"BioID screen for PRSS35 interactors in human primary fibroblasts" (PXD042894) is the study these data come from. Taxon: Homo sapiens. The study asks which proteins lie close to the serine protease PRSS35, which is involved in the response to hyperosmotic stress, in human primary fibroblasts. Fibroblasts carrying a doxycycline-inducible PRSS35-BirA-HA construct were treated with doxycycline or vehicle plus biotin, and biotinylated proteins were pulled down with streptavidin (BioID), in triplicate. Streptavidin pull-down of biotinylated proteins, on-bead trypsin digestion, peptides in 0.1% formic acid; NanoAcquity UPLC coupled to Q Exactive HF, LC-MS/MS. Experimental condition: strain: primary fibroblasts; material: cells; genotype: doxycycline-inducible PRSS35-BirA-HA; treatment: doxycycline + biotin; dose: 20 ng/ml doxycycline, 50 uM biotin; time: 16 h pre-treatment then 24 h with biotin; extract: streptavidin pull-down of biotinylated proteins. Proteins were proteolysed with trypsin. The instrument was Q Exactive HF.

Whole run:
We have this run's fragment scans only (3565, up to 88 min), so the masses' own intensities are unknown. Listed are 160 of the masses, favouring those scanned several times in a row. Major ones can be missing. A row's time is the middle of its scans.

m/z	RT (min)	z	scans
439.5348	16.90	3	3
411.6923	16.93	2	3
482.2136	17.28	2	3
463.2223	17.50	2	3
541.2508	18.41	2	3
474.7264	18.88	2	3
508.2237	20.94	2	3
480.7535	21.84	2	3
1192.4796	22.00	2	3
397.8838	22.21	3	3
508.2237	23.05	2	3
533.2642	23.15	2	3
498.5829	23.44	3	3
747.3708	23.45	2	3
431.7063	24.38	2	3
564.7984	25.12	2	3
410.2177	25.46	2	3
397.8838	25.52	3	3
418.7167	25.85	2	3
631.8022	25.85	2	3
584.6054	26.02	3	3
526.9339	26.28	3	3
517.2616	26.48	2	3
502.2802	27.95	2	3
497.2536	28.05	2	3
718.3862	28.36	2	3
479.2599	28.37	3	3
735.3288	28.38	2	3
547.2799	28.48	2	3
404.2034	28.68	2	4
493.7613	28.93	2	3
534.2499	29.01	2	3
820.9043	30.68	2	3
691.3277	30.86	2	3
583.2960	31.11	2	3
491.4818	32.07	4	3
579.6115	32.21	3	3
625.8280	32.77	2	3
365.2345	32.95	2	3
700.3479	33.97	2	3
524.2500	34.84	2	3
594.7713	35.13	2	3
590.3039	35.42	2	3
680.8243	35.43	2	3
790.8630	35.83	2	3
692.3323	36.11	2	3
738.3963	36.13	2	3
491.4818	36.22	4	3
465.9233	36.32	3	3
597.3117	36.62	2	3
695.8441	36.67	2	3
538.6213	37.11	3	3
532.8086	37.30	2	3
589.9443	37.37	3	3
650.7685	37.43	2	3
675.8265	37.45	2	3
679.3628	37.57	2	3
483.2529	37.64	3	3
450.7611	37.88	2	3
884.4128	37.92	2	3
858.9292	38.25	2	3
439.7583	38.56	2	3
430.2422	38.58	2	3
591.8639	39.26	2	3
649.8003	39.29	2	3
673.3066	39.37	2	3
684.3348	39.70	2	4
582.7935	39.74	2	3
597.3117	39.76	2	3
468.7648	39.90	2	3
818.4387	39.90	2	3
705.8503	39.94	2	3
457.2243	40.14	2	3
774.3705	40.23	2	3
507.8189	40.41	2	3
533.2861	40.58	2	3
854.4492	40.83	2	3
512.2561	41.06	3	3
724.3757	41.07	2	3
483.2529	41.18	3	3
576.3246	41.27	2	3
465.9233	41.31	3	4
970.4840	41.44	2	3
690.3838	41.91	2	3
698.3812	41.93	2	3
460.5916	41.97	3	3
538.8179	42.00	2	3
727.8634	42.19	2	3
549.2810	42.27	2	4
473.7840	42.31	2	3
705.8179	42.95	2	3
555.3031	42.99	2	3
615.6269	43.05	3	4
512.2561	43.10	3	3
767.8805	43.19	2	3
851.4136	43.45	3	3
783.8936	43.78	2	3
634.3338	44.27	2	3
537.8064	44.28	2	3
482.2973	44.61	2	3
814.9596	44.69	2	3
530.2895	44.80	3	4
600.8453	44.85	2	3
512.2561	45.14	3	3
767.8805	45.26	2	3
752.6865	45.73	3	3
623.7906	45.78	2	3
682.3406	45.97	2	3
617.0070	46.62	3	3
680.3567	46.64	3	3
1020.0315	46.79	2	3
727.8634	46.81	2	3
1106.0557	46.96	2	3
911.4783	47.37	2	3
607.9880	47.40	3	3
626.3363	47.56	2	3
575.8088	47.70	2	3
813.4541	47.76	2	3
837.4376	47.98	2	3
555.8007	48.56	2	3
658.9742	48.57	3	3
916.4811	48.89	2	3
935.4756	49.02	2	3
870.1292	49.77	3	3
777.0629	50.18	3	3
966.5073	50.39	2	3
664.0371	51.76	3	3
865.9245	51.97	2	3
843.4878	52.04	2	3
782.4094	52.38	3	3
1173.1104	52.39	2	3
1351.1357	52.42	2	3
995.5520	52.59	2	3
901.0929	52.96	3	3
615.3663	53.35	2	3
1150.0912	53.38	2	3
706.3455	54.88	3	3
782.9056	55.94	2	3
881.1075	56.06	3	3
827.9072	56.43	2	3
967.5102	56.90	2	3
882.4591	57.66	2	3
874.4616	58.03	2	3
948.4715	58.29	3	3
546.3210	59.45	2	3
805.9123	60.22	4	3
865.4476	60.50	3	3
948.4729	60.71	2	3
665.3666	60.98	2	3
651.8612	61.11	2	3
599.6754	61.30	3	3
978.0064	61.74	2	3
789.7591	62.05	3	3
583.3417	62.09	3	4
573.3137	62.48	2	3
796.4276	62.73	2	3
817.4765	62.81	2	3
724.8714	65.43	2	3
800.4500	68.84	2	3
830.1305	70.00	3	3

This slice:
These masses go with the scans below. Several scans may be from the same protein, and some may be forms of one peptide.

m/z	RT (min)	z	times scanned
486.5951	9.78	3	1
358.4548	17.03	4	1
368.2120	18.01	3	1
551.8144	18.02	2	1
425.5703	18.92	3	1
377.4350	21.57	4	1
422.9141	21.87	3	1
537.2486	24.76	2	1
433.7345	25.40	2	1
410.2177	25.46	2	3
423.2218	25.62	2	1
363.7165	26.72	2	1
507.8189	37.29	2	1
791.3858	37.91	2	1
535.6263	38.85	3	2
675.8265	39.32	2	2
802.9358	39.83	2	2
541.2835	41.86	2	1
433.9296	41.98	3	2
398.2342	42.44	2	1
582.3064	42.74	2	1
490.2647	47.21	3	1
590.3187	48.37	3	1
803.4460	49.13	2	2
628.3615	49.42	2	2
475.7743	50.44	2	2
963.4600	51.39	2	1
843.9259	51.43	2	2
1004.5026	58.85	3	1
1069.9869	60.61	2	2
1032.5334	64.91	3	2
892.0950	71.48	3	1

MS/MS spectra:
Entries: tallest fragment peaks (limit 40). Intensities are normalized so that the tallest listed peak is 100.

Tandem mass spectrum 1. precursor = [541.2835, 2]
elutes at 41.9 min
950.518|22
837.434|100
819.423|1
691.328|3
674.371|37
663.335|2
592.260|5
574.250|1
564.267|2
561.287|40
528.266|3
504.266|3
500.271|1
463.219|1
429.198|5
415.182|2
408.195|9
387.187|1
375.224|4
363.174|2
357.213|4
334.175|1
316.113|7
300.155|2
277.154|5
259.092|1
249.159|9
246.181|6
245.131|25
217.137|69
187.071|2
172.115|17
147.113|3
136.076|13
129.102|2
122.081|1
Ions assigned: y(1) +K 147.113, y(7) 837.434, y(8) +L 950.518, b(2) +ML 245.131, y(1)-H2O 129.102, y(7)-H2O 819.423, a(2) 217.137, int(DFLS) 463.219
Proposed sequence: MLVDFLSEK [90%]
Protein: Olfactory receptor 4N4 (OR4N4, Q8N0Y3) (or a close relative)

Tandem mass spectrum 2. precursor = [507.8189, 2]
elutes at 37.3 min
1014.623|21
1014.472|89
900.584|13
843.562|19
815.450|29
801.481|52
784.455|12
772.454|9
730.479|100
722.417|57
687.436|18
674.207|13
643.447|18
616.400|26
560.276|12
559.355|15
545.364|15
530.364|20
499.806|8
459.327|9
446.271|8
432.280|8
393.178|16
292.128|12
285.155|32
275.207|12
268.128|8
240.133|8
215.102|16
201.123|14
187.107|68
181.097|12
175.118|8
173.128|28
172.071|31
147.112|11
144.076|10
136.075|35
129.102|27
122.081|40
Ions assigned: y(1) +K 147.112, y(2) +K 275.207, y(4) +AL 459.327, y(5) +A 530.364, y(6) +L 643.447, y(7) +S 730.479, y(8) +L 843.562, y(9) +G 900.584, b(2) +NG 172.071, b(3) +L 285.155, y(1)-H2O 129.102, b(3)-NH3 268.128, b(8)-H2O 722.417, a(2) 144.076, precursor 1014.623
Proposed sequence: NGLSLAALKK [99%]
Protein: Histone H1.5 (H1-5, P16401)

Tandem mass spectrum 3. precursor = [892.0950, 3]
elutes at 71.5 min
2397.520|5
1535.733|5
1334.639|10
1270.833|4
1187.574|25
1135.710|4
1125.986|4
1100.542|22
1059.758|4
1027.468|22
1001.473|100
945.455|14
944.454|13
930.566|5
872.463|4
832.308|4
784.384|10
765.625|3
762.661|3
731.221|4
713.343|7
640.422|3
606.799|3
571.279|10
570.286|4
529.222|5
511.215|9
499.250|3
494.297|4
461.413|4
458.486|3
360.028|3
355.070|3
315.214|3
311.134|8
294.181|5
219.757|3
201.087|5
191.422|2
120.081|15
Ions assigned: y(2) +FK 294.181, y(4) +SL 494.297, y(8) 944.454, y(9) +G 1001.473, y(10) +V 1100.542, y(11) +S 1187.574, y(12) +F 1334.639, b(6) 529.222, b(8) +LA 713.343, b(9) +A 784.384, b(12) +GAD 1027.468, b(4)-H2O 311.134, b(6)-H2O 511.215, int(AE) 201.087, imm. F 120.081, y(8) iso1 945.455
Proposed sequence: EGAAEALAAGADIAEFSVGGMDFSLFK [90%]
Protein: UDP-glucose:glycoprotein glucosyltransferase 1 (UGGT1, Q9NYU2)

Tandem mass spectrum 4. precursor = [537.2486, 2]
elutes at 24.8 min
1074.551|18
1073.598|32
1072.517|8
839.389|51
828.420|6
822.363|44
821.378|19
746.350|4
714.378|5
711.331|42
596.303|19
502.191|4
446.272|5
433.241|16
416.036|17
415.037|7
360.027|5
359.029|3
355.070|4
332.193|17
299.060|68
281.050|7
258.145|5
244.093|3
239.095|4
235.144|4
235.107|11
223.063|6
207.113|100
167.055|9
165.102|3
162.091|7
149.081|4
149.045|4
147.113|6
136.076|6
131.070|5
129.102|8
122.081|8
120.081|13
Ions assigned: y(1) +K 147.113, y(3) +GQ 332.193, y(4) +T 433.241, y(5) +Y 596.303, y(6) +D 711.331, y(7) +Q 839.389, b(2) +SF 235.107, y(1)-H2O 129.102, y(2)-NH3 258.145, y(7)-H2O 821.378, y(7)-NH3 822.363, a(2) 207.113, int(QD) 244.093, imm. F 120.081, imm. Y 136.076
Proposed sequence: SFQDYTGQK [99%]
Protein: Zinc finger CCHC domain-containing protein 17 (ZCCHC17, Q9NP64)

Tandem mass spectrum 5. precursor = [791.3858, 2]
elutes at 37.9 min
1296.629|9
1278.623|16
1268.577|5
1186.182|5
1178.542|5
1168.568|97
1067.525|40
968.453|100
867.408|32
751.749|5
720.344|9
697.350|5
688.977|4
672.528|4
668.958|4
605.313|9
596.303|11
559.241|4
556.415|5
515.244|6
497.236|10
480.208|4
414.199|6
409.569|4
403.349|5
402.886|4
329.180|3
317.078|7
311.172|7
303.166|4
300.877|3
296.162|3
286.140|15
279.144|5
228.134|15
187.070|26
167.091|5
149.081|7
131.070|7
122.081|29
Ions assigned: y(5) 605.313, y(6) +D 720.344, y(7) +F 867.408, y(8) +T 968.453, y(9) +V 1067.525, y(10) +T 1168.568, y(11) +Q 1296.629, b(2) +GE 187.070, b(3) +V 286.140, b(4) +Q 414.199, b(5) +T 515.244, y(11)-H2O 1278.623, b(5)-H2O 497.236, b(6)-H2O 596.303, b(7)-H2O 697.350, int(VQ) 228.134, int(VQT-H2O) 311.172, int(VQT) 329.180
Proposed sequence: GEVQTVTFDTEEVK [99%]
Protein: Collagen alpha-1(XII) chain (COL12A1, Q99715)

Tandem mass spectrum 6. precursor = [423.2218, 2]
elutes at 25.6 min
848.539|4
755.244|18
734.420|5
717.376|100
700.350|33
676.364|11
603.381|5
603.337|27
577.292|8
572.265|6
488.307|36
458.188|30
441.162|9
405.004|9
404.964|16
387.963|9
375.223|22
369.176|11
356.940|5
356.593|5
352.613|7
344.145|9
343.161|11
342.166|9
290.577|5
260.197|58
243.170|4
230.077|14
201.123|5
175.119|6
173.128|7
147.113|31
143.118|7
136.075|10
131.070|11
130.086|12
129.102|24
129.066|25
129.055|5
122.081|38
Ions assigned: y(1) +K 147.113, y(2) +I 260.197, y(3) +D 375.223, y(4) +L 488.307, y(5) +D 603.337, y(6) +N 717.376, b(2) +GA 129.066, y(1)-H2O 129.102, y(1)-NH3 130.086, y(2)-NH3 243.170, y(6)-NH3 700.350, int(ND) 230.077, int(NDL) 343.161, int(DLD) 344.145, int(NDLD) 458.188
Proposed sequence: GANDLDIK [99%]
Protein: Collagen alpha-2(V) chain (COL5A2, P05997)

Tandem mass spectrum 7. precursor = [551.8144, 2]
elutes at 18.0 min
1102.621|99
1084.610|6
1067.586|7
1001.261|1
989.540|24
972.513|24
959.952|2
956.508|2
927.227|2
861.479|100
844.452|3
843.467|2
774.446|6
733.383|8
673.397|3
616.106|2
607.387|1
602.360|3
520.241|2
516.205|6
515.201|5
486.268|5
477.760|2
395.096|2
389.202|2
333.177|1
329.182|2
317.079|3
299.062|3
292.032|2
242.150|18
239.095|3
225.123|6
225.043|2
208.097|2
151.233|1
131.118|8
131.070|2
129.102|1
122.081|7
Ions assigned: y(3) +GEK 333.177, y(5) +LR 602.360, y(6) +A 673.397, y(7) +T 774.446, y(8) +S 861.479, y(9) +Q 989.540, b(2) +IQ 242.150, b(3) +S 329.182, b(9) 956.508, y(1)-H2O 129.102, y(8)-H2O 843.467, y(8)-NH3 844.452, y(9)-NH3 972.513, y(9)-H2O^2+ 486.268, b(2)-NH3 225.123, precursor 1102.621
Proposed sequence: IQSTALRGEK [99%]
Protein: Acetyl-CoA carboxylase 1 (ACACA, Q13085)

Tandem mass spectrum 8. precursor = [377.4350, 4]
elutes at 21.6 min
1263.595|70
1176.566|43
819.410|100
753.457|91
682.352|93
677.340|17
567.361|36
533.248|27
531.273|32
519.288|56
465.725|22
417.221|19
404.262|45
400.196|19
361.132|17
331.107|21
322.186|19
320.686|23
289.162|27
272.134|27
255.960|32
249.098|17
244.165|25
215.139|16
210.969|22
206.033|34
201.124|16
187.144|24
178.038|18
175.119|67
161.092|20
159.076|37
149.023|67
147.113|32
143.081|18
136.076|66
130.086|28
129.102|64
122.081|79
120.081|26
Ions assigned: y(1) +R 175.119, y(3) +KT 404.262, y(4) +D 519.288, y(5) +Y 682.352, y(6) +H 819.410, y(8)^2+ +LE 531.273, y(9) +D 1176.566, y(10) +S 1263.595, b(2) +AA 143.081, y(7)-H2O^2+ 465.725, imm. Y 136.076
Proposed sequence: AATSDLEHYDKTR [99%]
Protein: Nucleobindin-2 (NUCB2, P80303)

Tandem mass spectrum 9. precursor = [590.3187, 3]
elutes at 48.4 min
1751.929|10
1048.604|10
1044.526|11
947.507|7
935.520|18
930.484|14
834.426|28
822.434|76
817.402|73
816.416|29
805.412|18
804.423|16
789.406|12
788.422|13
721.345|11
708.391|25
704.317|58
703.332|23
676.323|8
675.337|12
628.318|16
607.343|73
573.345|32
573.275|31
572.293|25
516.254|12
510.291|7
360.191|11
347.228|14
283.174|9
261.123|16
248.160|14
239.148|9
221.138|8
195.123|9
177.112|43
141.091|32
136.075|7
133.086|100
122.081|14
Ions assigned: y(2) +TK 248.160, y(3) +V 347.228, y(4) +Y 510.291, y(5) +P 607.343, y(6) +T 708.391, y(7) +N 822.434, y(8) +I 935.520, y(9) +L 1048.604, b(7) 721.345, b(8) +L 834.426, b(9) +I 947.507, y(7)-H2O 804.423, y(7)-NH3 805.412, b(5)-NH3 516.254, b(6)-H2O 572.293, b(6)-NH3 573.275, b(7)-H2O 703.332, b(7)-NH3 704.317, b(8)-H2O 816.416, b(8)-NH3 817.402, b(9)-NH3 930.484, b(10)-NH3 1044.526, int(PY) 261.123, int(PYV) 360.191, imm. Y 136.075
Proposed sequence: QGPLHGMLINTPYVTK [99%]
Protein: Acetyl-CoA carboxylase 1 (ACACA, Q13085)

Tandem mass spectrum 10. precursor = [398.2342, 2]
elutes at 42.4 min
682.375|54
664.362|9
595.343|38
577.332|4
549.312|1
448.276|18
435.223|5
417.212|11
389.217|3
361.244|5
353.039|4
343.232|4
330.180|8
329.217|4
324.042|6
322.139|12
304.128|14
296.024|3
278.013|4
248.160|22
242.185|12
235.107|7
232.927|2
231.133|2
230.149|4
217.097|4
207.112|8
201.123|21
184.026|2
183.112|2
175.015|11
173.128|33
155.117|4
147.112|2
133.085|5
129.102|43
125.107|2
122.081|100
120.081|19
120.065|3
Ions assigned: y(1) +K 147.112, y(2) +T 248.160, y(3) +I 361.244, y(4) +S 448.276, y(5) +F 595.343, b(2) +SL 201.123, b(4) +FS 435.223, y(1)-H2O 129.102, y(2)-H2O 230.149, y(2)-NH3 231.133, y(3)-H2O 343.232, y(5)-H2O 577.332, b(2)-H2O 183.112, b(3)-H2O 330.180, b(4)-H2O 417.212, a(2) 173.128, imm. F 120.081
Proposed sequence: SLFSITK [90%] / LSFSITK [5%]
Protein: Transcription regulator protein BACH2 (BACH2, Q9BYV9)

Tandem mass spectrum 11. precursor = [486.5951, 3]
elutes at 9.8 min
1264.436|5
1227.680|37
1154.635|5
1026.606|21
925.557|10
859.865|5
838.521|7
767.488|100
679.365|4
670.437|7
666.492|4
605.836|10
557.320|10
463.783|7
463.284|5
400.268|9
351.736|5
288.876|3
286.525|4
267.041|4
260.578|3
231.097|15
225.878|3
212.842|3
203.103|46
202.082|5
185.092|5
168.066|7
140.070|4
Ions assigned: y(3) +PKR 400.268, y(6) +AAK 670.437, y(7) +P 767.488, y(8) +A 838.521, y(9) +S 925.557, y(9)^2+ 463.284, y(10) +T 1026.606, y(11)^2+ +S 557.320, y(12) +N 1227.680, b(2) +TE 231.097, y(12)-NH3^2+ 605.836, a(2) 203.103, int(NS) 202.082
Proposed sequence: TENSTSAPAAKPKR [99%]
Protein: Histone H1.0 (H1-0, P07305)

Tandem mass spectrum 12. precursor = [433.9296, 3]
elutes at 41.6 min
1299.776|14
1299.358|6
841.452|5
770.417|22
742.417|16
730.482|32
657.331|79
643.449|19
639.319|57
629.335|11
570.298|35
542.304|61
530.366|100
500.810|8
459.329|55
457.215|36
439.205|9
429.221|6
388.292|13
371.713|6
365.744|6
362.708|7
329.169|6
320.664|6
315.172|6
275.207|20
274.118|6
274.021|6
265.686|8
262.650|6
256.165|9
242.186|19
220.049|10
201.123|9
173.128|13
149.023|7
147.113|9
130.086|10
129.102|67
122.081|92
Against scan 2, the neutral mass is about 285.14 Da heavier. Recurring here: scan 2's y(1), y(2), y(4), y(5), y(6) and y(7). Moved by the same mass: scan 2's b(2) to 457.215 (b(4) here), b(3) to 570.298 (b(5) here).
Ions assigned: y(1) +K 147.113, y(2) +K 275.207, y(3) +L 388.292, y(4) +A 459.329, y(5) +A 530.366, y(5)^2+ 265.686, y(6) +L 643.449, y(7) +S 730.482, y(7)^2+ 365.744, b(4) 457.215, b(5) +L 570.298, b(6) +S 657.331, b(6)^2+ 329.169, b(7) +L 770.417, b(8) +A 841.452, y(1)-H2O 129.102, y(1)-NH3 130.086, b(4)-H2O 439.205, b(6)-H2O 639.319, a(4) 429.221, a(5) 542.304, a(6) 629.335, a(7) 742.417, precursor 1299.776, int(LS-CO) 173.128, int(LS) 201.123, int(LK) 242.186, int(LAA) 256.165
Proposed sequence: ERNGLSLAALKK [99%]
Protein: Histone H1.5 (H1-5, P16401)

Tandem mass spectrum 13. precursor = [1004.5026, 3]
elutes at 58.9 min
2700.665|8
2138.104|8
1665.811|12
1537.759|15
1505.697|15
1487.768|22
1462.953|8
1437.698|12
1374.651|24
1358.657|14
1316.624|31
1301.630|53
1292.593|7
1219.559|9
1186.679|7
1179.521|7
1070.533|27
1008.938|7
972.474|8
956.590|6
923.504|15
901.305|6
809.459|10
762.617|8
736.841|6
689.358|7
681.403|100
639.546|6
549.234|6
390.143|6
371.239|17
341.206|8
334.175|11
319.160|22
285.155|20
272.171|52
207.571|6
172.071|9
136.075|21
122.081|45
Ions assigned: y(2) +PR 272.171, y(3) +V 371.239, y(6) +PNV 681.403, y(6)^2+ 341.206, y(7) +Q 809.459, y(8) +N 923.504, y(9) +M[+15.9949] 1070.533, b(3) +AVY 334.175, b(13) 1437.698, b(15) +VE 1665.811, int(M[+15.9949]NQ) 390.143, imm. Y 136.075
Proposed sequence: AVYLGELPHDQDVVEYIM[+15.9949]NQPNVVPR [90%]
Protein: UDP-glucose:glycoprotein glucosyltransferase 1 (UGGT1, Q9NYU2)

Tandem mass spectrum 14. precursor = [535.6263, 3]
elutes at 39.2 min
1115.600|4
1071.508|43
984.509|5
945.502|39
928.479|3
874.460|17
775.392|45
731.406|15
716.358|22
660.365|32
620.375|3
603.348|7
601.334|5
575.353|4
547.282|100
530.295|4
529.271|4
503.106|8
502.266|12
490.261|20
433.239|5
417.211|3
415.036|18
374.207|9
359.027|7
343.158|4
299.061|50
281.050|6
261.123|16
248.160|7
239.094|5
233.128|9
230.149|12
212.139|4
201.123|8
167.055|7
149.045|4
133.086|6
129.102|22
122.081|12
Ions assigned: y(2) +TK 248.160, y(4) +GQ 433.239, y(6) +GG 547.282, y(7) +I 660.365, y(8) +D 775.392, y(9) +V 874.460, b(2) +TK 230.149, b(4) +PY 490.261, b(5) +I 603.348, b(6) +Q 731.406, b(8) +VD 945.502, b(10) +IG 1115.600, y(1)-H2O 129.102, y(6)-H2O 529.271, y(10)-H2O 984.509, b(2)-H2O 212.139, b(8)-NH3 928.479, a(5) 575.353, int(PY-CO) 233.128, int(PY) 261.123, int(QVD) 343.158, int(PYI) 374.207, int(PYIQ) 502.266, int(PYIQV) 601.334, int(PYIQVD) 716.358
Proposed sequence: TKPYIQVDIGGGQTK [99%]
Protein: Endoplasmic reticulum chaperone BiP (HSPA5, P11021)

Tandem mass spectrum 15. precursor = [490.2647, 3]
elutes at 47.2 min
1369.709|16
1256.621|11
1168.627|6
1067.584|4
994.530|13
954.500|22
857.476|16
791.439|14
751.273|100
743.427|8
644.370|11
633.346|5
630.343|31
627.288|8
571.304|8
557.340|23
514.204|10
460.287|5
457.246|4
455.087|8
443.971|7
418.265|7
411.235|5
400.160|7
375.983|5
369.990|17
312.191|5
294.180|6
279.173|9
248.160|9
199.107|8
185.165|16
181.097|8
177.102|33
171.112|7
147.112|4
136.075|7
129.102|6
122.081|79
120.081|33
Ions assigned: y(1) +K 147.112, y(2) +T 248.160, y(4) +GI 418.265, y(6) +PD 630.343, y(7) +L 743.427, y(8) +N 857.476, y(9) +H 994.530, y(10)^2+ +F 571.304, y(11) +D 1256.621, y(12) +L 1369.709, y(1)-H2O 129.102, b(4)-H2O 457.246, a(2) 185.165, int(DFH) 400.160, int(DFHN) 514.204, imm. F 120.081
Proposed sequence: VLDFHNLPDGITK [99%]
Protein: Collagen alpha-1(V) chain (COL5A1, P20908)
Likely interfering peptide: GFPTIYFSPANKK, 3+, precursor 490.60. Ions: y(4) 460.287, y(5) 557.340, y(6) 644.370, y(7) 791.439, y(8) 954.500, y(9) 1067.584, y(10) 1168.627

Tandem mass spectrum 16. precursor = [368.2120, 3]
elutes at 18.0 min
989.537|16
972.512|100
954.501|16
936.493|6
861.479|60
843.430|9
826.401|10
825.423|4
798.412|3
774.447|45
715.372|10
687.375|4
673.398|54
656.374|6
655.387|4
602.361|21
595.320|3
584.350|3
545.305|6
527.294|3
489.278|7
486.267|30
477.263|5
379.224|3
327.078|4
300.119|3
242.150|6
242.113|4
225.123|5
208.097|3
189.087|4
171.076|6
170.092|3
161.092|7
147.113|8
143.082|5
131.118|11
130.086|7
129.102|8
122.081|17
Same neutral mass as scan 7, at another charge and at about the same time. The peaks in common include that scan's b(2), y(5), y(6), y(7), y(8) and y(9).
Ions assigned: y(1) +K 147.113, y(4) +RGE 489.278, y(5) +L 602.361, y(6) +A 673.398, y(7) +T 774.447, y(8) +S 861.479, y(9) +Q 989.537, b(2) +IQ 242.150, y(1)-H2O 129.102, y(1)-NH3 130.086, y(5)-H2O 584.350, y(6)-H2O 655.387, y(6)-NH3 656.374, y(9)-NH3 972.512, y(9)-H2O^2+ 486.267, b(2)-NH3 225.123, int(ST-CO) 161.092, int(ST-H2O) 171.076, int(ST) 189.087
Proposed sequence: IQSTALRGEK [99%]
Protein: Acetyl-CoA carboxylase 1 (ACACA, Q13085)

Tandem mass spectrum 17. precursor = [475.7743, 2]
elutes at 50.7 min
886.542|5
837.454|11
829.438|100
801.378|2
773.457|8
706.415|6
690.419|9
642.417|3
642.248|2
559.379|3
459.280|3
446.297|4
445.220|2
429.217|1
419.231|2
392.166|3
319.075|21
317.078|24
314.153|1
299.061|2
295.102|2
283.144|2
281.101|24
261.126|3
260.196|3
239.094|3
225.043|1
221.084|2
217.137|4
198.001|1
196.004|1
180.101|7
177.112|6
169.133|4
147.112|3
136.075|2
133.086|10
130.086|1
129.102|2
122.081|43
Ions assigned: y(1) +K 147.112, y(2) +L 260.196, y(4) +SV 446.297, y(5) +L 559.379, y(6) +M 690.419, y(7) +M[+15.9949] 837.454, y(7)^2+ 419.231, b(2) +IM[+15.9949] 261.126, b(3) +M 392.166, y(1)-H2O 129.102, y(1)-NH3 130.086, y(7)-CH4SO 773.457
Proposed sequence: IM[+15.9949]MLSVLK [70%] / IMM[+15.9949]LSVLK [20%]
Protein: UDP-glucose:glycoprotein glucosyltransferase 1 (UGGT1, Q9NYU2)

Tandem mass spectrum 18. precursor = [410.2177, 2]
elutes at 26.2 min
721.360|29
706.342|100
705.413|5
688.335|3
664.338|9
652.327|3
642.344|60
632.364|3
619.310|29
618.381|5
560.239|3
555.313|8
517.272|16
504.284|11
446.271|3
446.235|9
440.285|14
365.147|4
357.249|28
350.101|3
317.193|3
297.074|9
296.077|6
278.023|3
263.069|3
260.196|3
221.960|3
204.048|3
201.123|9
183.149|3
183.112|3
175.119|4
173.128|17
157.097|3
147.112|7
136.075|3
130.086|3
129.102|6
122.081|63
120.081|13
Ions assigned: y(1) +K 147.112, y(2) +L 260.196, y(3) +P 357.249, y(4) +M[+15.9949] 504.284, y(5) +D 619.310, y(6) +S 706.342, b(2) +LS 201.123, b(5) +DM[+15.9949]P 560.239, y(1)-H2O 129.102, y(1)-NH3 130.086, y(4)-CH4SO 440.285, y(5)-CH4SO 555.313, y(6)-CH4SO 642.344, y(6)-H2O 688.335, b(2)-H2O 183.112, a(2) 173.128, int(DM[+15.9949]) 263.069, int(SDM[+15.9949]) 350.101
Proposed sequence: LSDM[+15.9949]PLK [99%]
Protein: UDP-glucose:glycoprotein glucosyltransferase 1 (UGGT1, Q9NYU2)

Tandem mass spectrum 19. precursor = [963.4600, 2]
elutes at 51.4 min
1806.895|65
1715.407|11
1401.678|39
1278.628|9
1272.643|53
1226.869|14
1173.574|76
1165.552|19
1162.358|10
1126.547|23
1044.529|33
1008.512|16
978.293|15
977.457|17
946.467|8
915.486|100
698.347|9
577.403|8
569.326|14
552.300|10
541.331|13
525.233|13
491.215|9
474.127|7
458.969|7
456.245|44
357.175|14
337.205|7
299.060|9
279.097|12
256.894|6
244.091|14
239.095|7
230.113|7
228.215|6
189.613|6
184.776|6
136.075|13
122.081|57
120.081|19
Ions assigned: y(9) 915.486, y(10) +E 1044.529, y(11) +E 1173.574, y(12) +V 1272.643, y(13) +E 1401.678, b(2) +YD 279.097, b(4) +FV 525.233, int(DFVE) 491.215, imm. F 120.081, imm. Y 136.075
Proposed sequence: YDFVEVEEPSDGTILGR [90%]
Protein: Platelet-derived growth factor C (PDGFC, Q9NRA1)

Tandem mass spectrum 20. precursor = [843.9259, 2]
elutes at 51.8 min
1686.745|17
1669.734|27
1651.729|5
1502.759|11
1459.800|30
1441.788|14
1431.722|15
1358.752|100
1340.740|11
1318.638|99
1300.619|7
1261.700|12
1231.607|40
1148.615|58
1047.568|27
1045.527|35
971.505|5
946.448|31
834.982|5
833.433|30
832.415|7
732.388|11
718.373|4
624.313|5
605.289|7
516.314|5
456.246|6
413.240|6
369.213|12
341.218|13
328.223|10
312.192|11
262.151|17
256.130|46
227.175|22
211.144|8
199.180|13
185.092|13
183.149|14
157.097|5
Ions assigned: y(2) +SR 262.151, y(5) +EVD 605.289, y(6) +L 718.373, y(7) +N 832.415, y(9) +VN 1045.527, y(10) +W 1231.607, y(11) +S 1318.638, y(12) +I 1431.722, y(13) +A 1502.759, b(2) +SP 185.092, b(3) +A 256.130, b(4) +I 369.213, b(5) +S 456.246, y(11)-H2O 1300.619, b(6)-H2O 624.313, a(2) 157.097, a(4) 341.218
Proposed sequence: SPAISWVNNLEVDSR [99%]
Protein: UDP-glucose:glycoprotein glucosyltransferase 1 (UGGT1, Q9NYU2)
Likely interfering peptide: LLTPITTLTSEQIQK, 2+, precursor 843.49. Ions: b(2) 227.175, b(3) 328.223, y(4) 516.314, y(6) 732.388, y(7) 833.433, y(9) 1047.568, y(10) 1148.615, y(11) 1261.700, y(12) 1358.752, y(13) 1459.800

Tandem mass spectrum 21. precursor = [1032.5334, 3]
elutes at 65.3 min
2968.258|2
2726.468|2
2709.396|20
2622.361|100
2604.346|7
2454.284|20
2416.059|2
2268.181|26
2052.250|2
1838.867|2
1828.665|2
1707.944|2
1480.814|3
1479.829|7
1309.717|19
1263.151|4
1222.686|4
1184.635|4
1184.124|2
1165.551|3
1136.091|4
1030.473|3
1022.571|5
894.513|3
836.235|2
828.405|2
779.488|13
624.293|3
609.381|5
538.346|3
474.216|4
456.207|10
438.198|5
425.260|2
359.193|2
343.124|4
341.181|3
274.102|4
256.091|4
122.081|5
Ions assigned: y(3) +HIR 425.260, y(4) +L 538.346, y(5) +A 609.381, y(7) +GL 779.488, y(8) +D 894.513, y(9) +Q 1022.571, y(11) +SL 1222.686, y(12) +S 1309.717, y(14) +GI 1479.829, y(16) +DL 1707.944, y(22) 2268.181, y(23)^2+ +V 1184.124, y(24) +S 2454.284, y(25)^2+ +A 1263.151, y(26) +P 2622.361, y(27) +S 2709.396, b(3) +EGS 274.102, b(5) +LS 474.216, b(9) 828.405, y(26)-H2O 2604.346, b(3)-H2O 256.091, b(5)-H2O 456.207, b(7)-H2O 624.293, y(23)^2+ iso1 1184.635
Proposed sequence: EGSLSPASVGSDTLSDLGISSLQDGLALHIR [99%]
Protein: Acetyl-CoA carboxylase 1 (ACACA, Q13085)

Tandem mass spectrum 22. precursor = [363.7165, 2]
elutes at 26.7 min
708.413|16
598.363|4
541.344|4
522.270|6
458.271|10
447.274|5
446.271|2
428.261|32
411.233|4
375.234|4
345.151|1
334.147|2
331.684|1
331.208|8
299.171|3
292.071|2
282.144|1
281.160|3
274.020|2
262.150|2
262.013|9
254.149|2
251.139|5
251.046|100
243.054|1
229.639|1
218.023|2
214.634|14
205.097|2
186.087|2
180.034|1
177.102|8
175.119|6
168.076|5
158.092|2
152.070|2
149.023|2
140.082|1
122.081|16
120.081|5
Ions assigned: y(1) +R 175.119, y(3) +GV 331.208, y(4) +P 428.261, y(4)^2+ 214.634, y(5) +L 541.344, y(6) +G 598.363, b(2) +QG 186.087, b(3) +L 299.171, y(4)-NH3 411.233, b(2)-H2O 168.076, b(3)-H2O 281.160, b(3)-NH3 282.144, a(2) 158.092, int(PGV) 254.149
Proposed sequence: QGLPGVR [99%]
Protein: Collagen alpha-1(XVI) chain (COL16A1, Q07092)

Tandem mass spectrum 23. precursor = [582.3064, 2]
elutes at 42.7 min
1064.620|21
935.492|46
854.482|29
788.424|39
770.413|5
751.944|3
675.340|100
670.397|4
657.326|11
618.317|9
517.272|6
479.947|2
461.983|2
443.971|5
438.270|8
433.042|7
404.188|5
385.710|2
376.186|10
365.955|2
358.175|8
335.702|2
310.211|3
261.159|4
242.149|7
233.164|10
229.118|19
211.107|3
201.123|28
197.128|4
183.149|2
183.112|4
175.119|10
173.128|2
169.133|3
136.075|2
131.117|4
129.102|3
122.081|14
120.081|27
Ions assigned: y(1) +R 175.119, y(3) +ND 404.188, y(4) +L 517.272, y(5) +T 618.317, y(6) +G 675.340, y(7) +L 788.424, y(8) +F 935.492, b(2) +EV 229.118, b(3) +F 376.186, y(6)-H2O 657.326, y(7)-H2O 770.413, y(7)-H2O^2+ 385.710, b(2)-H2O 211.107, b(3)-H2O 358.175, a(2) 201.123, int(FL-CO) 233.164, int(FL) 261.159, imm. F 120.081
Proposed sequence: EVFLGTLNDR [99%]
Protein: UDP-glucose:glycoprotein glucosyltransferase 2 (UGGT2, Q9NYU1)
Likely interfering peptide: LQPVLQPLPSPGVGGKR, 3+, precursor 581.68. Ions: b(2) 242.149, b(4) 438.270, y(7) 670.397, y(9) 854.482, y(11) 1064.620

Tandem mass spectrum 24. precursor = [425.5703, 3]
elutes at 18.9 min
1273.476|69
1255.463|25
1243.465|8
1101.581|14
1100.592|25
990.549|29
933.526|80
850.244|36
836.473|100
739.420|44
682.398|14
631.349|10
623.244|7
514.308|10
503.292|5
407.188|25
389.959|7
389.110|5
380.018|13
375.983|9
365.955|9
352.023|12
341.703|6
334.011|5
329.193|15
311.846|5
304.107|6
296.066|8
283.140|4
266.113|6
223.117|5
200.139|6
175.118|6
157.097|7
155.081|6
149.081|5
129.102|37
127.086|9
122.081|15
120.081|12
Ions assigned: y(1) +R 175.118, y(3) +PG 329.193, y(5) +GK 514.308, y(7) +PA 682.398, y(7)^2+ 341.703, y(8) +G 739.420, y(9) +P 836.473, y(10) +P 933.526, y(11) +G 990.549, b(2) +GV 157.097, b(13) 1100.592, y(12)-NH3 1101.581, a(2) 129.102, int(GP-CO) 127.086, int(GP) 155.081, int(QGP) 283.140
Proposed sequence: GVQGPPGPAGKPGR [99%]
Protein: Collagen alpha-1(V) chain (COL5A1, P20908)

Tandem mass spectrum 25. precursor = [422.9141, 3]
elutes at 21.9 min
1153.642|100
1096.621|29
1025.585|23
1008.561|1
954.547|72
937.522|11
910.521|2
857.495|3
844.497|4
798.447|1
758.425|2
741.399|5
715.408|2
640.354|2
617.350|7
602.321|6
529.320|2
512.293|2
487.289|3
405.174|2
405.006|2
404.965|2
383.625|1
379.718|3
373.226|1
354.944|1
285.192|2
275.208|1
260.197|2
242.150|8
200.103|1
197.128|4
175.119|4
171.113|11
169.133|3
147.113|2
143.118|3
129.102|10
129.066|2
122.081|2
Ions assigned: y(1) +R 175.119, y(4) +PTR 529.320, y(6) +TQ 758.425, y(6)^2+ 379.718, y(7) +V 857.495, y(8) +P 954.547, y(9) +A 1025.585, y(10) +A 1096.621, y(11) +G 1153.642, b(2) +LG 171.113, b(3) +A 242.150, y(4)-NH3 512.293, y(5)-NH3 640.354, y(6)-NH3 741.399, y(8)-NH3 937.522, y(9)-NH3 1008.561, a(2) 143.118, int(GA) 129.066, int(PV-CO) 169.133, int(PV) 197.128, int(GAA) 200.103
Proposed sequence: LGAAPVTQPTRR [99%]
Protein: Collagen alpha-1(XVI) chain (COL16A1, Q07092)

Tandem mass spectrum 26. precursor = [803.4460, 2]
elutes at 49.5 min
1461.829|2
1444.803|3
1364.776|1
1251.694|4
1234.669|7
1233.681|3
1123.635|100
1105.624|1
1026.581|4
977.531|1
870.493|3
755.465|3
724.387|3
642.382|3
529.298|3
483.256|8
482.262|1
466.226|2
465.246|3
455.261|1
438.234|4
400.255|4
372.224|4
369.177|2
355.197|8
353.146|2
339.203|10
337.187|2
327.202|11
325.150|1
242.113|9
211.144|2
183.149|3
Ions assigned: y(3) +PQK 372.224, y(11) 1251.694, b(11) 1234.669, y(3)-NH3 355.197, y(4)-NH3 483.256, y(11)-H2O 1233.681
Proposed sequence: TRPHLASSQKQPQK [60%]
Protein: Zinc finger protein 175 (ZNF175, Q9Y473), if the peptide is right

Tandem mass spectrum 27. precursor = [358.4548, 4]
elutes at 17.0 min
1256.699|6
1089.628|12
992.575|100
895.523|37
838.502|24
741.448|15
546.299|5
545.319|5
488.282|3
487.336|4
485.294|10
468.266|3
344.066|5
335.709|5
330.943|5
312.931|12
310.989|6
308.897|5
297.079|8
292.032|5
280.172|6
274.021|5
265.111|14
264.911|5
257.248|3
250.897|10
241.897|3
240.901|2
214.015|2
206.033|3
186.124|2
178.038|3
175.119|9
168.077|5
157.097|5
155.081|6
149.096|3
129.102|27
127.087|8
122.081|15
Against scan 24, this peptide measures about 156.10 Da heavier. Recurring here: that scan's b(2) and y(1). Shifted by that mass: scan 24's y(3) to 485.294 (y(4) here), y(7) to 838.502 (y(8) here), y(8) to 895.523 (y(9) here), y(9) to 992.575 (y(10) here), y(10) to 1089.628 (y(11) here).
Ions assigned: y(1) +R 175.119, y(4) +PGR 485.294, y(6)^2+ +GK 335.709, y(7) +A 741.448, y(8) +P 838.502, y(8)^3+ 280.172, y(9) +G 895.523, y(10) +P 992.575, y(11) +P 1089.628, y(11)^2+ 545.319, b(2) +GV 157.097, y(4)-NH3 468.266, y(10)-NH3^2+ 488.282, a(2) 129.102, int(GP-CO) 127.087, int(GP) 155.081, int(GK) 186.124
Proposed sequence: GVQGPPGPAGKPGRR [99%]
Protein: Collagen alpha-1(V) chain (COL5A1, P20908)

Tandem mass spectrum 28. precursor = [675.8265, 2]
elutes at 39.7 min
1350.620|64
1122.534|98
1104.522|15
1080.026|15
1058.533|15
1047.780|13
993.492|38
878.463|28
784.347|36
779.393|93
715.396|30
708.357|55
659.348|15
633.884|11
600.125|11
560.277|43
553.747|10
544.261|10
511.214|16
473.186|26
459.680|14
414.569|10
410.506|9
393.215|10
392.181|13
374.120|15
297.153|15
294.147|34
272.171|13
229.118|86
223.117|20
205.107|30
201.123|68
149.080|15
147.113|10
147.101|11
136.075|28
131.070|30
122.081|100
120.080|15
Ions assigned: y(1) +K 147.113, y(2) +M[+15.9949] 294.147, y(3) +V 393.215, y(6) +SDL 708.357, y(7) +A 779.393, y(8) +V 878.463, y(9) +D 993.492, y(10) +E 1122.534, b(2) +VE 229.118, b(4) +ED 473.186, y(7)-CH4SO 715.396, y(10)-CH4SO 1058.533, y(10)-H2O 1104.522, a(2) 201.123, int(EED) 374.120
Proposed sequence: VEEDVASDLVM[+15.9949]K [99%]
Protein: UDP-glucose:glycoprotein glucosyltransferase 1 (UGGT1, Q9NYU2)

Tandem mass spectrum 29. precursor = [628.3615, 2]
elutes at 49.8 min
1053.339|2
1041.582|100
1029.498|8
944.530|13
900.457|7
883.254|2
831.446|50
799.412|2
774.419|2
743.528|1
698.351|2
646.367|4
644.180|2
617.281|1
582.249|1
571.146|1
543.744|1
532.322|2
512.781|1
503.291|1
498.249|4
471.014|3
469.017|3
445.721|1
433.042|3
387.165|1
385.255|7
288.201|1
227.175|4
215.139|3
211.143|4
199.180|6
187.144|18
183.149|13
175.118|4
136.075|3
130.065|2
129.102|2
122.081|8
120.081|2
Ions assigned: y(1) +R 175.118, y(2) +I 288.201, y(3) +P 385.255, y(4) +F 532.322, y(5) +N 646.367, y(6) +Q 774.419, y(7) +G 831.446, y(8) +I 944.530, y(9) +P 1041.582, b(2) +TL 215.139, y(9)-NH3^2+ 512.781, a(2) 187.144, int(LP-CO) 183.149, int(LP) 211.143, imm. F 120.081
Proposed sequence: TLPIGQNFPIR [99%]
Protein: Cell migration-inducing and hyaluronan-binding protein (CEMIP, Q8WUJ3)

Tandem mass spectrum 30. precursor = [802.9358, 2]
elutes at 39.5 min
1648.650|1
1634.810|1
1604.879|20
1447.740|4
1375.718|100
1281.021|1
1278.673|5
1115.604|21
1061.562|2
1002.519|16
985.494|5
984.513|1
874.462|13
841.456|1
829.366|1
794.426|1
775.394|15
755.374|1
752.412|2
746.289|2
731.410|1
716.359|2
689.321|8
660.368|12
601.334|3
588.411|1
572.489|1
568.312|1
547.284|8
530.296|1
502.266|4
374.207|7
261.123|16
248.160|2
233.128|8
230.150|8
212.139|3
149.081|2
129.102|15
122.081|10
Same neutral mass as scan 14, at another charge and at about the same time. Shared peaks include scan 14's b(2), b(6), b(10), y(2), y(6), y(7), y(8) and y(9).
Ions assigned: y(2) +TK 248.160, y(6) 547.284, y(7) +I 660.368, y(8) +D 775.394, y(9) +V 874.462, y(10) +Q 1002.519, y(12) +YI 1278.673, y(13) +P 1375.718, y(14)^2+ +K 752.412, b(2) +TK 230.150, b(6) 731.410, b(10) 1115.604, y(1)-H2O 129.102, y(10)-H2O 984.513, y(10)-NH3 985.494, b(2)-H2O 212.139, precursor-NH3^2+ 794.426, int(PY-CO) 233.128, int(PY) 261.123, int(PYI) 374.207, int(PYIQ) 502.266, int(PYIQV) 601.334, int(PYIQVD) 716.359
Proposed sequence: TKPYIQVDIGGGQTK [99%]
Protein: Endoplasmic reticulum chaperone BiP (HSPA5, P11021)

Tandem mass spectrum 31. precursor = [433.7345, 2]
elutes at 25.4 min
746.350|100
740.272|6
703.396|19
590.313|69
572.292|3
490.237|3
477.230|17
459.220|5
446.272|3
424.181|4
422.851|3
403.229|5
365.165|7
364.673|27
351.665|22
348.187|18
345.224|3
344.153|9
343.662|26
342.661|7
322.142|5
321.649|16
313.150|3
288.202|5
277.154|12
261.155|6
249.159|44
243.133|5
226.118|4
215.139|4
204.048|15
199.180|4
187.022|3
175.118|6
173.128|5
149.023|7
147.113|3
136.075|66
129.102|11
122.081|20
Ions assigned: y(1) +K 147.113, y(2) +N 261.155, y(3) +S 348.187, y(4) +E 477.230, y(5) +I 590.313, y(6) +L 703.396, b(2) +YL 277.154, y(1)-H2O 129.102, y(4)-H2O 459.220, a(2) 249.159, int(IE-CO) 215.139, int(IE) 243.133, imm. Y 136.075
Proposed sequence: YLIESNK [99%]
Protein: UDP-glucose:glycoprotein glucosyltransferase 2 (UGGT2, Q9NYU1)

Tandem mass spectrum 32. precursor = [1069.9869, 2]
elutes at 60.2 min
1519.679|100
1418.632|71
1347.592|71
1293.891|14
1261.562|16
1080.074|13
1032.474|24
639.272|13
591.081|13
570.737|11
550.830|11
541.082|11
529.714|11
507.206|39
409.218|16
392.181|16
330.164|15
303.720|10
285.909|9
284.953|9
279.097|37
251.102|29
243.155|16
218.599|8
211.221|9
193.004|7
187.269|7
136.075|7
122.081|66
Ions assigned: y(3) +YAR 409.218, y(5) +DD 639.272, y(8) +FFV 1032.474, y(11) +SNN 1347.592, y(12) +A 1418.632, y(13) +T 1519.679, b(2) +DY 279.097, b(3) +L 392.181, b(4) +D 507.206, a(2) 251.102, int(DLT) 330.164, imm. Y 136.075
Proposed sequence: DYLDLTASNNFFVDDYAR [99%]
Protein: UDP-glucose:glycoprotein glucosyltransferase 1 (UGGT1, Q9NYU2)

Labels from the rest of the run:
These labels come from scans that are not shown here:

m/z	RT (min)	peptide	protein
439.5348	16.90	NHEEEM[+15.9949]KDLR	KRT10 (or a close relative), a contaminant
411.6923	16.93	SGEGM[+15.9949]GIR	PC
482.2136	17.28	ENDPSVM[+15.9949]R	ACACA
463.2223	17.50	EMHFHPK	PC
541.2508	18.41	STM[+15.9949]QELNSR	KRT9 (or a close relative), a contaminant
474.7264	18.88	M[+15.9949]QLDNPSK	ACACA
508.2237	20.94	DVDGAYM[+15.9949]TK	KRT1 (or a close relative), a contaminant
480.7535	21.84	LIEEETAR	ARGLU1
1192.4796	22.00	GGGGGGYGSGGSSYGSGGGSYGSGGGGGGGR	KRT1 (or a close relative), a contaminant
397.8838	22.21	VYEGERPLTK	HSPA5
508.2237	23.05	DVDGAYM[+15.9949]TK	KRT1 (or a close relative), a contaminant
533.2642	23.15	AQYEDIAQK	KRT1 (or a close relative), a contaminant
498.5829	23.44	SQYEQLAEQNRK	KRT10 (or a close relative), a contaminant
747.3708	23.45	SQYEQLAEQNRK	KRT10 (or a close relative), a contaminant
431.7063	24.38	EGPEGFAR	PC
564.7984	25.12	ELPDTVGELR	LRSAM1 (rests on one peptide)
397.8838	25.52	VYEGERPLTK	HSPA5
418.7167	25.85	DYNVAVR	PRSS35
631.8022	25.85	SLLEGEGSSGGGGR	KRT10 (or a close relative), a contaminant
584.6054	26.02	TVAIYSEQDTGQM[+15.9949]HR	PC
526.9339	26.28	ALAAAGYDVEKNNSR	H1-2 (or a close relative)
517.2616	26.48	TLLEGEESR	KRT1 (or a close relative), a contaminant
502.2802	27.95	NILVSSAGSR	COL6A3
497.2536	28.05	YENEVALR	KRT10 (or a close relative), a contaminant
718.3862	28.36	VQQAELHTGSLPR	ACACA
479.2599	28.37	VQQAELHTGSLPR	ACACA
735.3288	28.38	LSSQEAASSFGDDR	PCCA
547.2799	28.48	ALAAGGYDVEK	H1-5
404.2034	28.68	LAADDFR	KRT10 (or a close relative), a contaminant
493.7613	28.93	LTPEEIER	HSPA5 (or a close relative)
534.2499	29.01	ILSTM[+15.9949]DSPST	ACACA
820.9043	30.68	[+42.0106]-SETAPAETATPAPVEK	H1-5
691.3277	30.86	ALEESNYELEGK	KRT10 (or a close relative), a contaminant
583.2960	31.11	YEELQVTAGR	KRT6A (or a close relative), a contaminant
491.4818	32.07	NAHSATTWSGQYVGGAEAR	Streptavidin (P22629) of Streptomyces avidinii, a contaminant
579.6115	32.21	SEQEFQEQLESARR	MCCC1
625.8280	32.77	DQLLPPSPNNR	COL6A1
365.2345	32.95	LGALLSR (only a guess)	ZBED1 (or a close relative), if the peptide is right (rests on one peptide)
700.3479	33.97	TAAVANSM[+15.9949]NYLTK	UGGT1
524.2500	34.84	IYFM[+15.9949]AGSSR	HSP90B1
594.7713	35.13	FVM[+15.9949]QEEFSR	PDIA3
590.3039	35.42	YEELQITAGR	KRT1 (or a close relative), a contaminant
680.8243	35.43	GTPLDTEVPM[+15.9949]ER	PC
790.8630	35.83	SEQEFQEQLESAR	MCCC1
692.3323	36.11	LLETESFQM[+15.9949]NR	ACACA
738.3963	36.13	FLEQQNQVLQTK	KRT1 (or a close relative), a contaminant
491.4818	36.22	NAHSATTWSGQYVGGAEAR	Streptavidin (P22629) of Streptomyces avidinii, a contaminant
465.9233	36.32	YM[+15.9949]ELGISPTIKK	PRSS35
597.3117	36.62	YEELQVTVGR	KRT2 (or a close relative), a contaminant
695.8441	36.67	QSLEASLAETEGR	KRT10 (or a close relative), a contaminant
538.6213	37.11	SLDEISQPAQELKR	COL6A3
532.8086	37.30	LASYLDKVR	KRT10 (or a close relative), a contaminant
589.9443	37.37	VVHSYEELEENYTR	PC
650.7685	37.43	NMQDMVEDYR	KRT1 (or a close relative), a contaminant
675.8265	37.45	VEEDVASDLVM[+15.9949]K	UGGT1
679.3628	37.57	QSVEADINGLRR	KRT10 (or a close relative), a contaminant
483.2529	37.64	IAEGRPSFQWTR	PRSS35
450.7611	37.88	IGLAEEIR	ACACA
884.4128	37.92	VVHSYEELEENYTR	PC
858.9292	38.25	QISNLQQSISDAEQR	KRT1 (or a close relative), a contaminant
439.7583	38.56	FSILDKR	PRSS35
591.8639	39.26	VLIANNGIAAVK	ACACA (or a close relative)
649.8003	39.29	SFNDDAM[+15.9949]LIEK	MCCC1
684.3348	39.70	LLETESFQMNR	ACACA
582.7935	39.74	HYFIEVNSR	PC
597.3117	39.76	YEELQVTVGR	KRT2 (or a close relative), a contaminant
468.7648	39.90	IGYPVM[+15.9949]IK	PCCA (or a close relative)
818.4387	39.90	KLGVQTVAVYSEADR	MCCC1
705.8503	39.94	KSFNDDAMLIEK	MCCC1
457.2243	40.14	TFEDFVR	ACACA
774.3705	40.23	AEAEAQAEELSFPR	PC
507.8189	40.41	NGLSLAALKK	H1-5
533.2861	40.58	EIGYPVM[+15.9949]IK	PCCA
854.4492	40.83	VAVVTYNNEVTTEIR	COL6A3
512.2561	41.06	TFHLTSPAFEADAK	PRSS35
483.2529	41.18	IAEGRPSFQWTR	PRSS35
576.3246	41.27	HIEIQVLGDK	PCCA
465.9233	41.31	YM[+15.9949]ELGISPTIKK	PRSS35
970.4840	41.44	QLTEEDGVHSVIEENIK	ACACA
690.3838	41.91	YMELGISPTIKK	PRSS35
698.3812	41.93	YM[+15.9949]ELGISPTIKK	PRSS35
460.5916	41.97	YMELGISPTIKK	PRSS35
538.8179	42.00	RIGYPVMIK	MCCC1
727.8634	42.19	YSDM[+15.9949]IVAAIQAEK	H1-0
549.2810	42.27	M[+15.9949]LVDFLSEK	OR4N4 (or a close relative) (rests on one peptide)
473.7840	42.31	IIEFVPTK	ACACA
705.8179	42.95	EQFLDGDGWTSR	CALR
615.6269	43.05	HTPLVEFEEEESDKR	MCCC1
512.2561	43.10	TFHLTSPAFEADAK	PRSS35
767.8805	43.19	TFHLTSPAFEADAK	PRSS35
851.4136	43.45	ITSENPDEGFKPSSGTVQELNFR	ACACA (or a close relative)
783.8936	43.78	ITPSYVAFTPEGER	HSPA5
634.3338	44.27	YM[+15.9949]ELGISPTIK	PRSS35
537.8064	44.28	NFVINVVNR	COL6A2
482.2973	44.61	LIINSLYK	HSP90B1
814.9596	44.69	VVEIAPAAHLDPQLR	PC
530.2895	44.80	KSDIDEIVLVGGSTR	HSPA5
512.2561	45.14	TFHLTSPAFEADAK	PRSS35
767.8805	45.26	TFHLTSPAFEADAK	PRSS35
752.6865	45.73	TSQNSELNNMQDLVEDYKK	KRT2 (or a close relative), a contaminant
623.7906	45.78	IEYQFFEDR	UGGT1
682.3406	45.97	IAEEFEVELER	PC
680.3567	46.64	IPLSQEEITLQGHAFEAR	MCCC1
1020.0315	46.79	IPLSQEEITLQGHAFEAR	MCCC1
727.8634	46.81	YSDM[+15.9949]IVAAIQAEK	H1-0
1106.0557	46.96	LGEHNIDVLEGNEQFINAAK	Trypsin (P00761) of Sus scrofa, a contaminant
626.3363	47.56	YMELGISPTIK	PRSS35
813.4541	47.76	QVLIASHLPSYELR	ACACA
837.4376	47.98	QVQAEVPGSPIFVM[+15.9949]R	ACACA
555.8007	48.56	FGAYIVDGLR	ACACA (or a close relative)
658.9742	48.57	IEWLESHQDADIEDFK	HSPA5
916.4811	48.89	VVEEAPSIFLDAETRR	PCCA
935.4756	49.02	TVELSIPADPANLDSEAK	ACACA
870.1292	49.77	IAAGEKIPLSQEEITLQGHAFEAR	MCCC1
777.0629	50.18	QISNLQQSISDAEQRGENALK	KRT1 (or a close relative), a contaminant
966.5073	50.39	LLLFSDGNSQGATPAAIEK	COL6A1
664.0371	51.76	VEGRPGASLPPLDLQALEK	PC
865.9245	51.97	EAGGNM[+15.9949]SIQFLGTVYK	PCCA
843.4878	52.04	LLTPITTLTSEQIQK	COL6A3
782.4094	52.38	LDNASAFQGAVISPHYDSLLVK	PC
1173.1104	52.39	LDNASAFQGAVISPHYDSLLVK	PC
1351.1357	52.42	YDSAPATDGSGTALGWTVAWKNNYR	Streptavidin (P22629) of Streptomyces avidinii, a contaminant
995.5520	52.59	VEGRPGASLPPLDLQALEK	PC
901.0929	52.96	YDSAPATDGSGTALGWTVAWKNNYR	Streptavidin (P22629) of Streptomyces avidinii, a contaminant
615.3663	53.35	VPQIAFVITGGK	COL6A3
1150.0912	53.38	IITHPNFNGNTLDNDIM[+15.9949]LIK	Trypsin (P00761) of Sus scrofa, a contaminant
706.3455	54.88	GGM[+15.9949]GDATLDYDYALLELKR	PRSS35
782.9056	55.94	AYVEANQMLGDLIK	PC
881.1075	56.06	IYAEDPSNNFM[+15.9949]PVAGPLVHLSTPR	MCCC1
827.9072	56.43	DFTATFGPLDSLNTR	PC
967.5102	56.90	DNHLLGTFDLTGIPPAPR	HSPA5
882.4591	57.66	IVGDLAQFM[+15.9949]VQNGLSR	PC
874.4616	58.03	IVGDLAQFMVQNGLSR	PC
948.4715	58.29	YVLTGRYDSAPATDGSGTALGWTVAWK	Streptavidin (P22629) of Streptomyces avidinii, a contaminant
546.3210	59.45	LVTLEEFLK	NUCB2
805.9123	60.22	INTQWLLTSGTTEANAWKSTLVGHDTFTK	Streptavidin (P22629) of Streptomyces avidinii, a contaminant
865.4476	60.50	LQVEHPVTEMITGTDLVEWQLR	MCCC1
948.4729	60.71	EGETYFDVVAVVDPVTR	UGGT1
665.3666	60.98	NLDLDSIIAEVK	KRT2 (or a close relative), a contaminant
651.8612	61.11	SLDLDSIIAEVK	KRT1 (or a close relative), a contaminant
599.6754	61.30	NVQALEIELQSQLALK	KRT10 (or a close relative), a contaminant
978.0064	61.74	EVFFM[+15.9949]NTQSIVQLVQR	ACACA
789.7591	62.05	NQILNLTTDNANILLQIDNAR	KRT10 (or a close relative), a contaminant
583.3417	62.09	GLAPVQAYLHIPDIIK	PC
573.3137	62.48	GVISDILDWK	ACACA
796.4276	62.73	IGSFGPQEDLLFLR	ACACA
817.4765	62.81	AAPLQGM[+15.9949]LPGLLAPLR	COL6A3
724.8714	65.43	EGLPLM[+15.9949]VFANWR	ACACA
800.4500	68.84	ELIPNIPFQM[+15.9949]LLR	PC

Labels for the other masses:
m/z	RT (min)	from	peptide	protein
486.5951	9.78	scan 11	TENSTSAPAAKPKR	H1-0
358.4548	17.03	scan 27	GVQGPPGPAGKPGRR	COL5A1
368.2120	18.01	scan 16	IQSTALRGEK	ACACA
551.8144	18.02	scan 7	IQSTALRGEK	ACACA
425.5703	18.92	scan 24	GVQGPPGPAGKPGR	COL5A1
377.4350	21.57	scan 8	AATSDLEHYDKTR	NUCB2
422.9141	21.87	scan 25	LGAAPVTQPTRR	COL16A1
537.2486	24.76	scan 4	SFQDYTGQK	ZCCHC17
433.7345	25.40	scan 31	YLIESNK	UGGT2
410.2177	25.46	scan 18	LSDM[+15.9949]PLK	UGGT1
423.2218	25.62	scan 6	GANDLDIK	COL5A2
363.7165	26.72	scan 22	QGLPGVR	COL16A1
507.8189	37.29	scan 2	NGLSLAALKK	H1-5
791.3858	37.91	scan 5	GEVQTVTFDTEEVK	COL12A1
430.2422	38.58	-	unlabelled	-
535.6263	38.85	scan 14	TKPYIQVDIGGGQTK	HSPA5
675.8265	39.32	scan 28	VEEDVASDLVM[+15.9949]K	UGGT1
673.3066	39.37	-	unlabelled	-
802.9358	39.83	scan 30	TKPYIQVDIGGGQTK	HSPA5
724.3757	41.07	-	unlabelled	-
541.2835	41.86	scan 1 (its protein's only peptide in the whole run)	MLVDFLSEK	OR4N4 (or a close relative) (rests on one peptide)
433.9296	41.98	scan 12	ERNGLSLAALKK	H1-5
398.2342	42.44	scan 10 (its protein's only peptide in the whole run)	SLFSITK	BACH2 (rests on one peptide)
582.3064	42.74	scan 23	EVFLGTLNDR	UGGT2
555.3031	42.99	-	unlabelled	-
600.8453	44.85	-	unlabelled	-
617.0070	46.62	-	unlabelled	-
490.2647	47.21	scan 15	VLDFHNLPDGITK	COL5A1
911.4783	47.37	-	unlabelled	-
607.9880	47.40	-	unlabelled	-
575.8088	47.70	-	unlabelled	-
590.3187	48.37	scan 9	QGPLHGMLINTPYVTK	ACACA
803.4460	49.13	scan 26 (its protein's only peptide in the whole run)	TRPHLASSQKQPQK (uncertain)	ZNF175, if the peptide is right (rests on one peptide)
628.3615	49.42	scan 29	TLPIGQNFPIR	CEMIP
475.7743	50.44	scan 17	IM[+15.9949]MLSVLK (site uncertain)	UGGT1
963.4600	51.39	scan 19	YDFVEVEEPSDGTILGR	PDGFC
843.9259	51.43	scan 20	SPAISWVNNLEVDSR	UGGT1
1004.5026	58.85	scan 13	AVYLGELPHDQDVVEYIM[+15.9949]NQPNVVPR	UGGT1
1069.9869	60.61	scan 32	DYLDLTASNNFFVDDYAR	UGGT1
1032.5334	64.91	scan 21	EGSLSPASVGSDTLSDLGISSLQDGLALHIR	ACACA
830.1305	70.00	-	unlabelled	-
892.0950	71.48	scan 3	EGAAEALAAGADIAEFSVGGMDFSLFK	UGGT1

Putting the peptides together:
- Scans 2 and 12: 2 peptides of Histone H1.5 (H1-5, P16401). These scans cover residues 56-67 of its 226 residues.
- Scans 3, 13, 17, 18, 20, 28 and 32: 7 peptides of UDP-glucose:glycoprotein glucosyltransferase 1 (UGGT1, Q9NYU2). These scans cover residues 455-469, 669-694, 705-722, 836-862, 938-949, 1028-1034 and 1273-1280 of its 1555 residues.
- Scans 7, 9, 16 and 21: 3 peptides of Acetyl-CoA carboxylase 1 (ACACA, Q13085). These scans cover residues 46-76, 839-848 and 1565-1580 of its 2346 residues.
- Scans 15, 24 and 27: 3 peptides of Collagen alpha-1(V) chain (COL5A1, P20908). These scans cover residues 45-57 and 595-609 of its 1838 residues.
- Scans 22 and 25: 2 peptides of Collagen alpha-1(XVI) chain (COL16A1, Q07092). These scans cover residues 79-90 and 1505-1511 of its 1604 residues.
- Scans 23 and 31: 2 peptides of UDP-glucose:glycoprotein glucosyltransferase 2 (UGGT2, Q9NYU1). These scans cover residues 293-299 and 656-665 of its 1516 residues.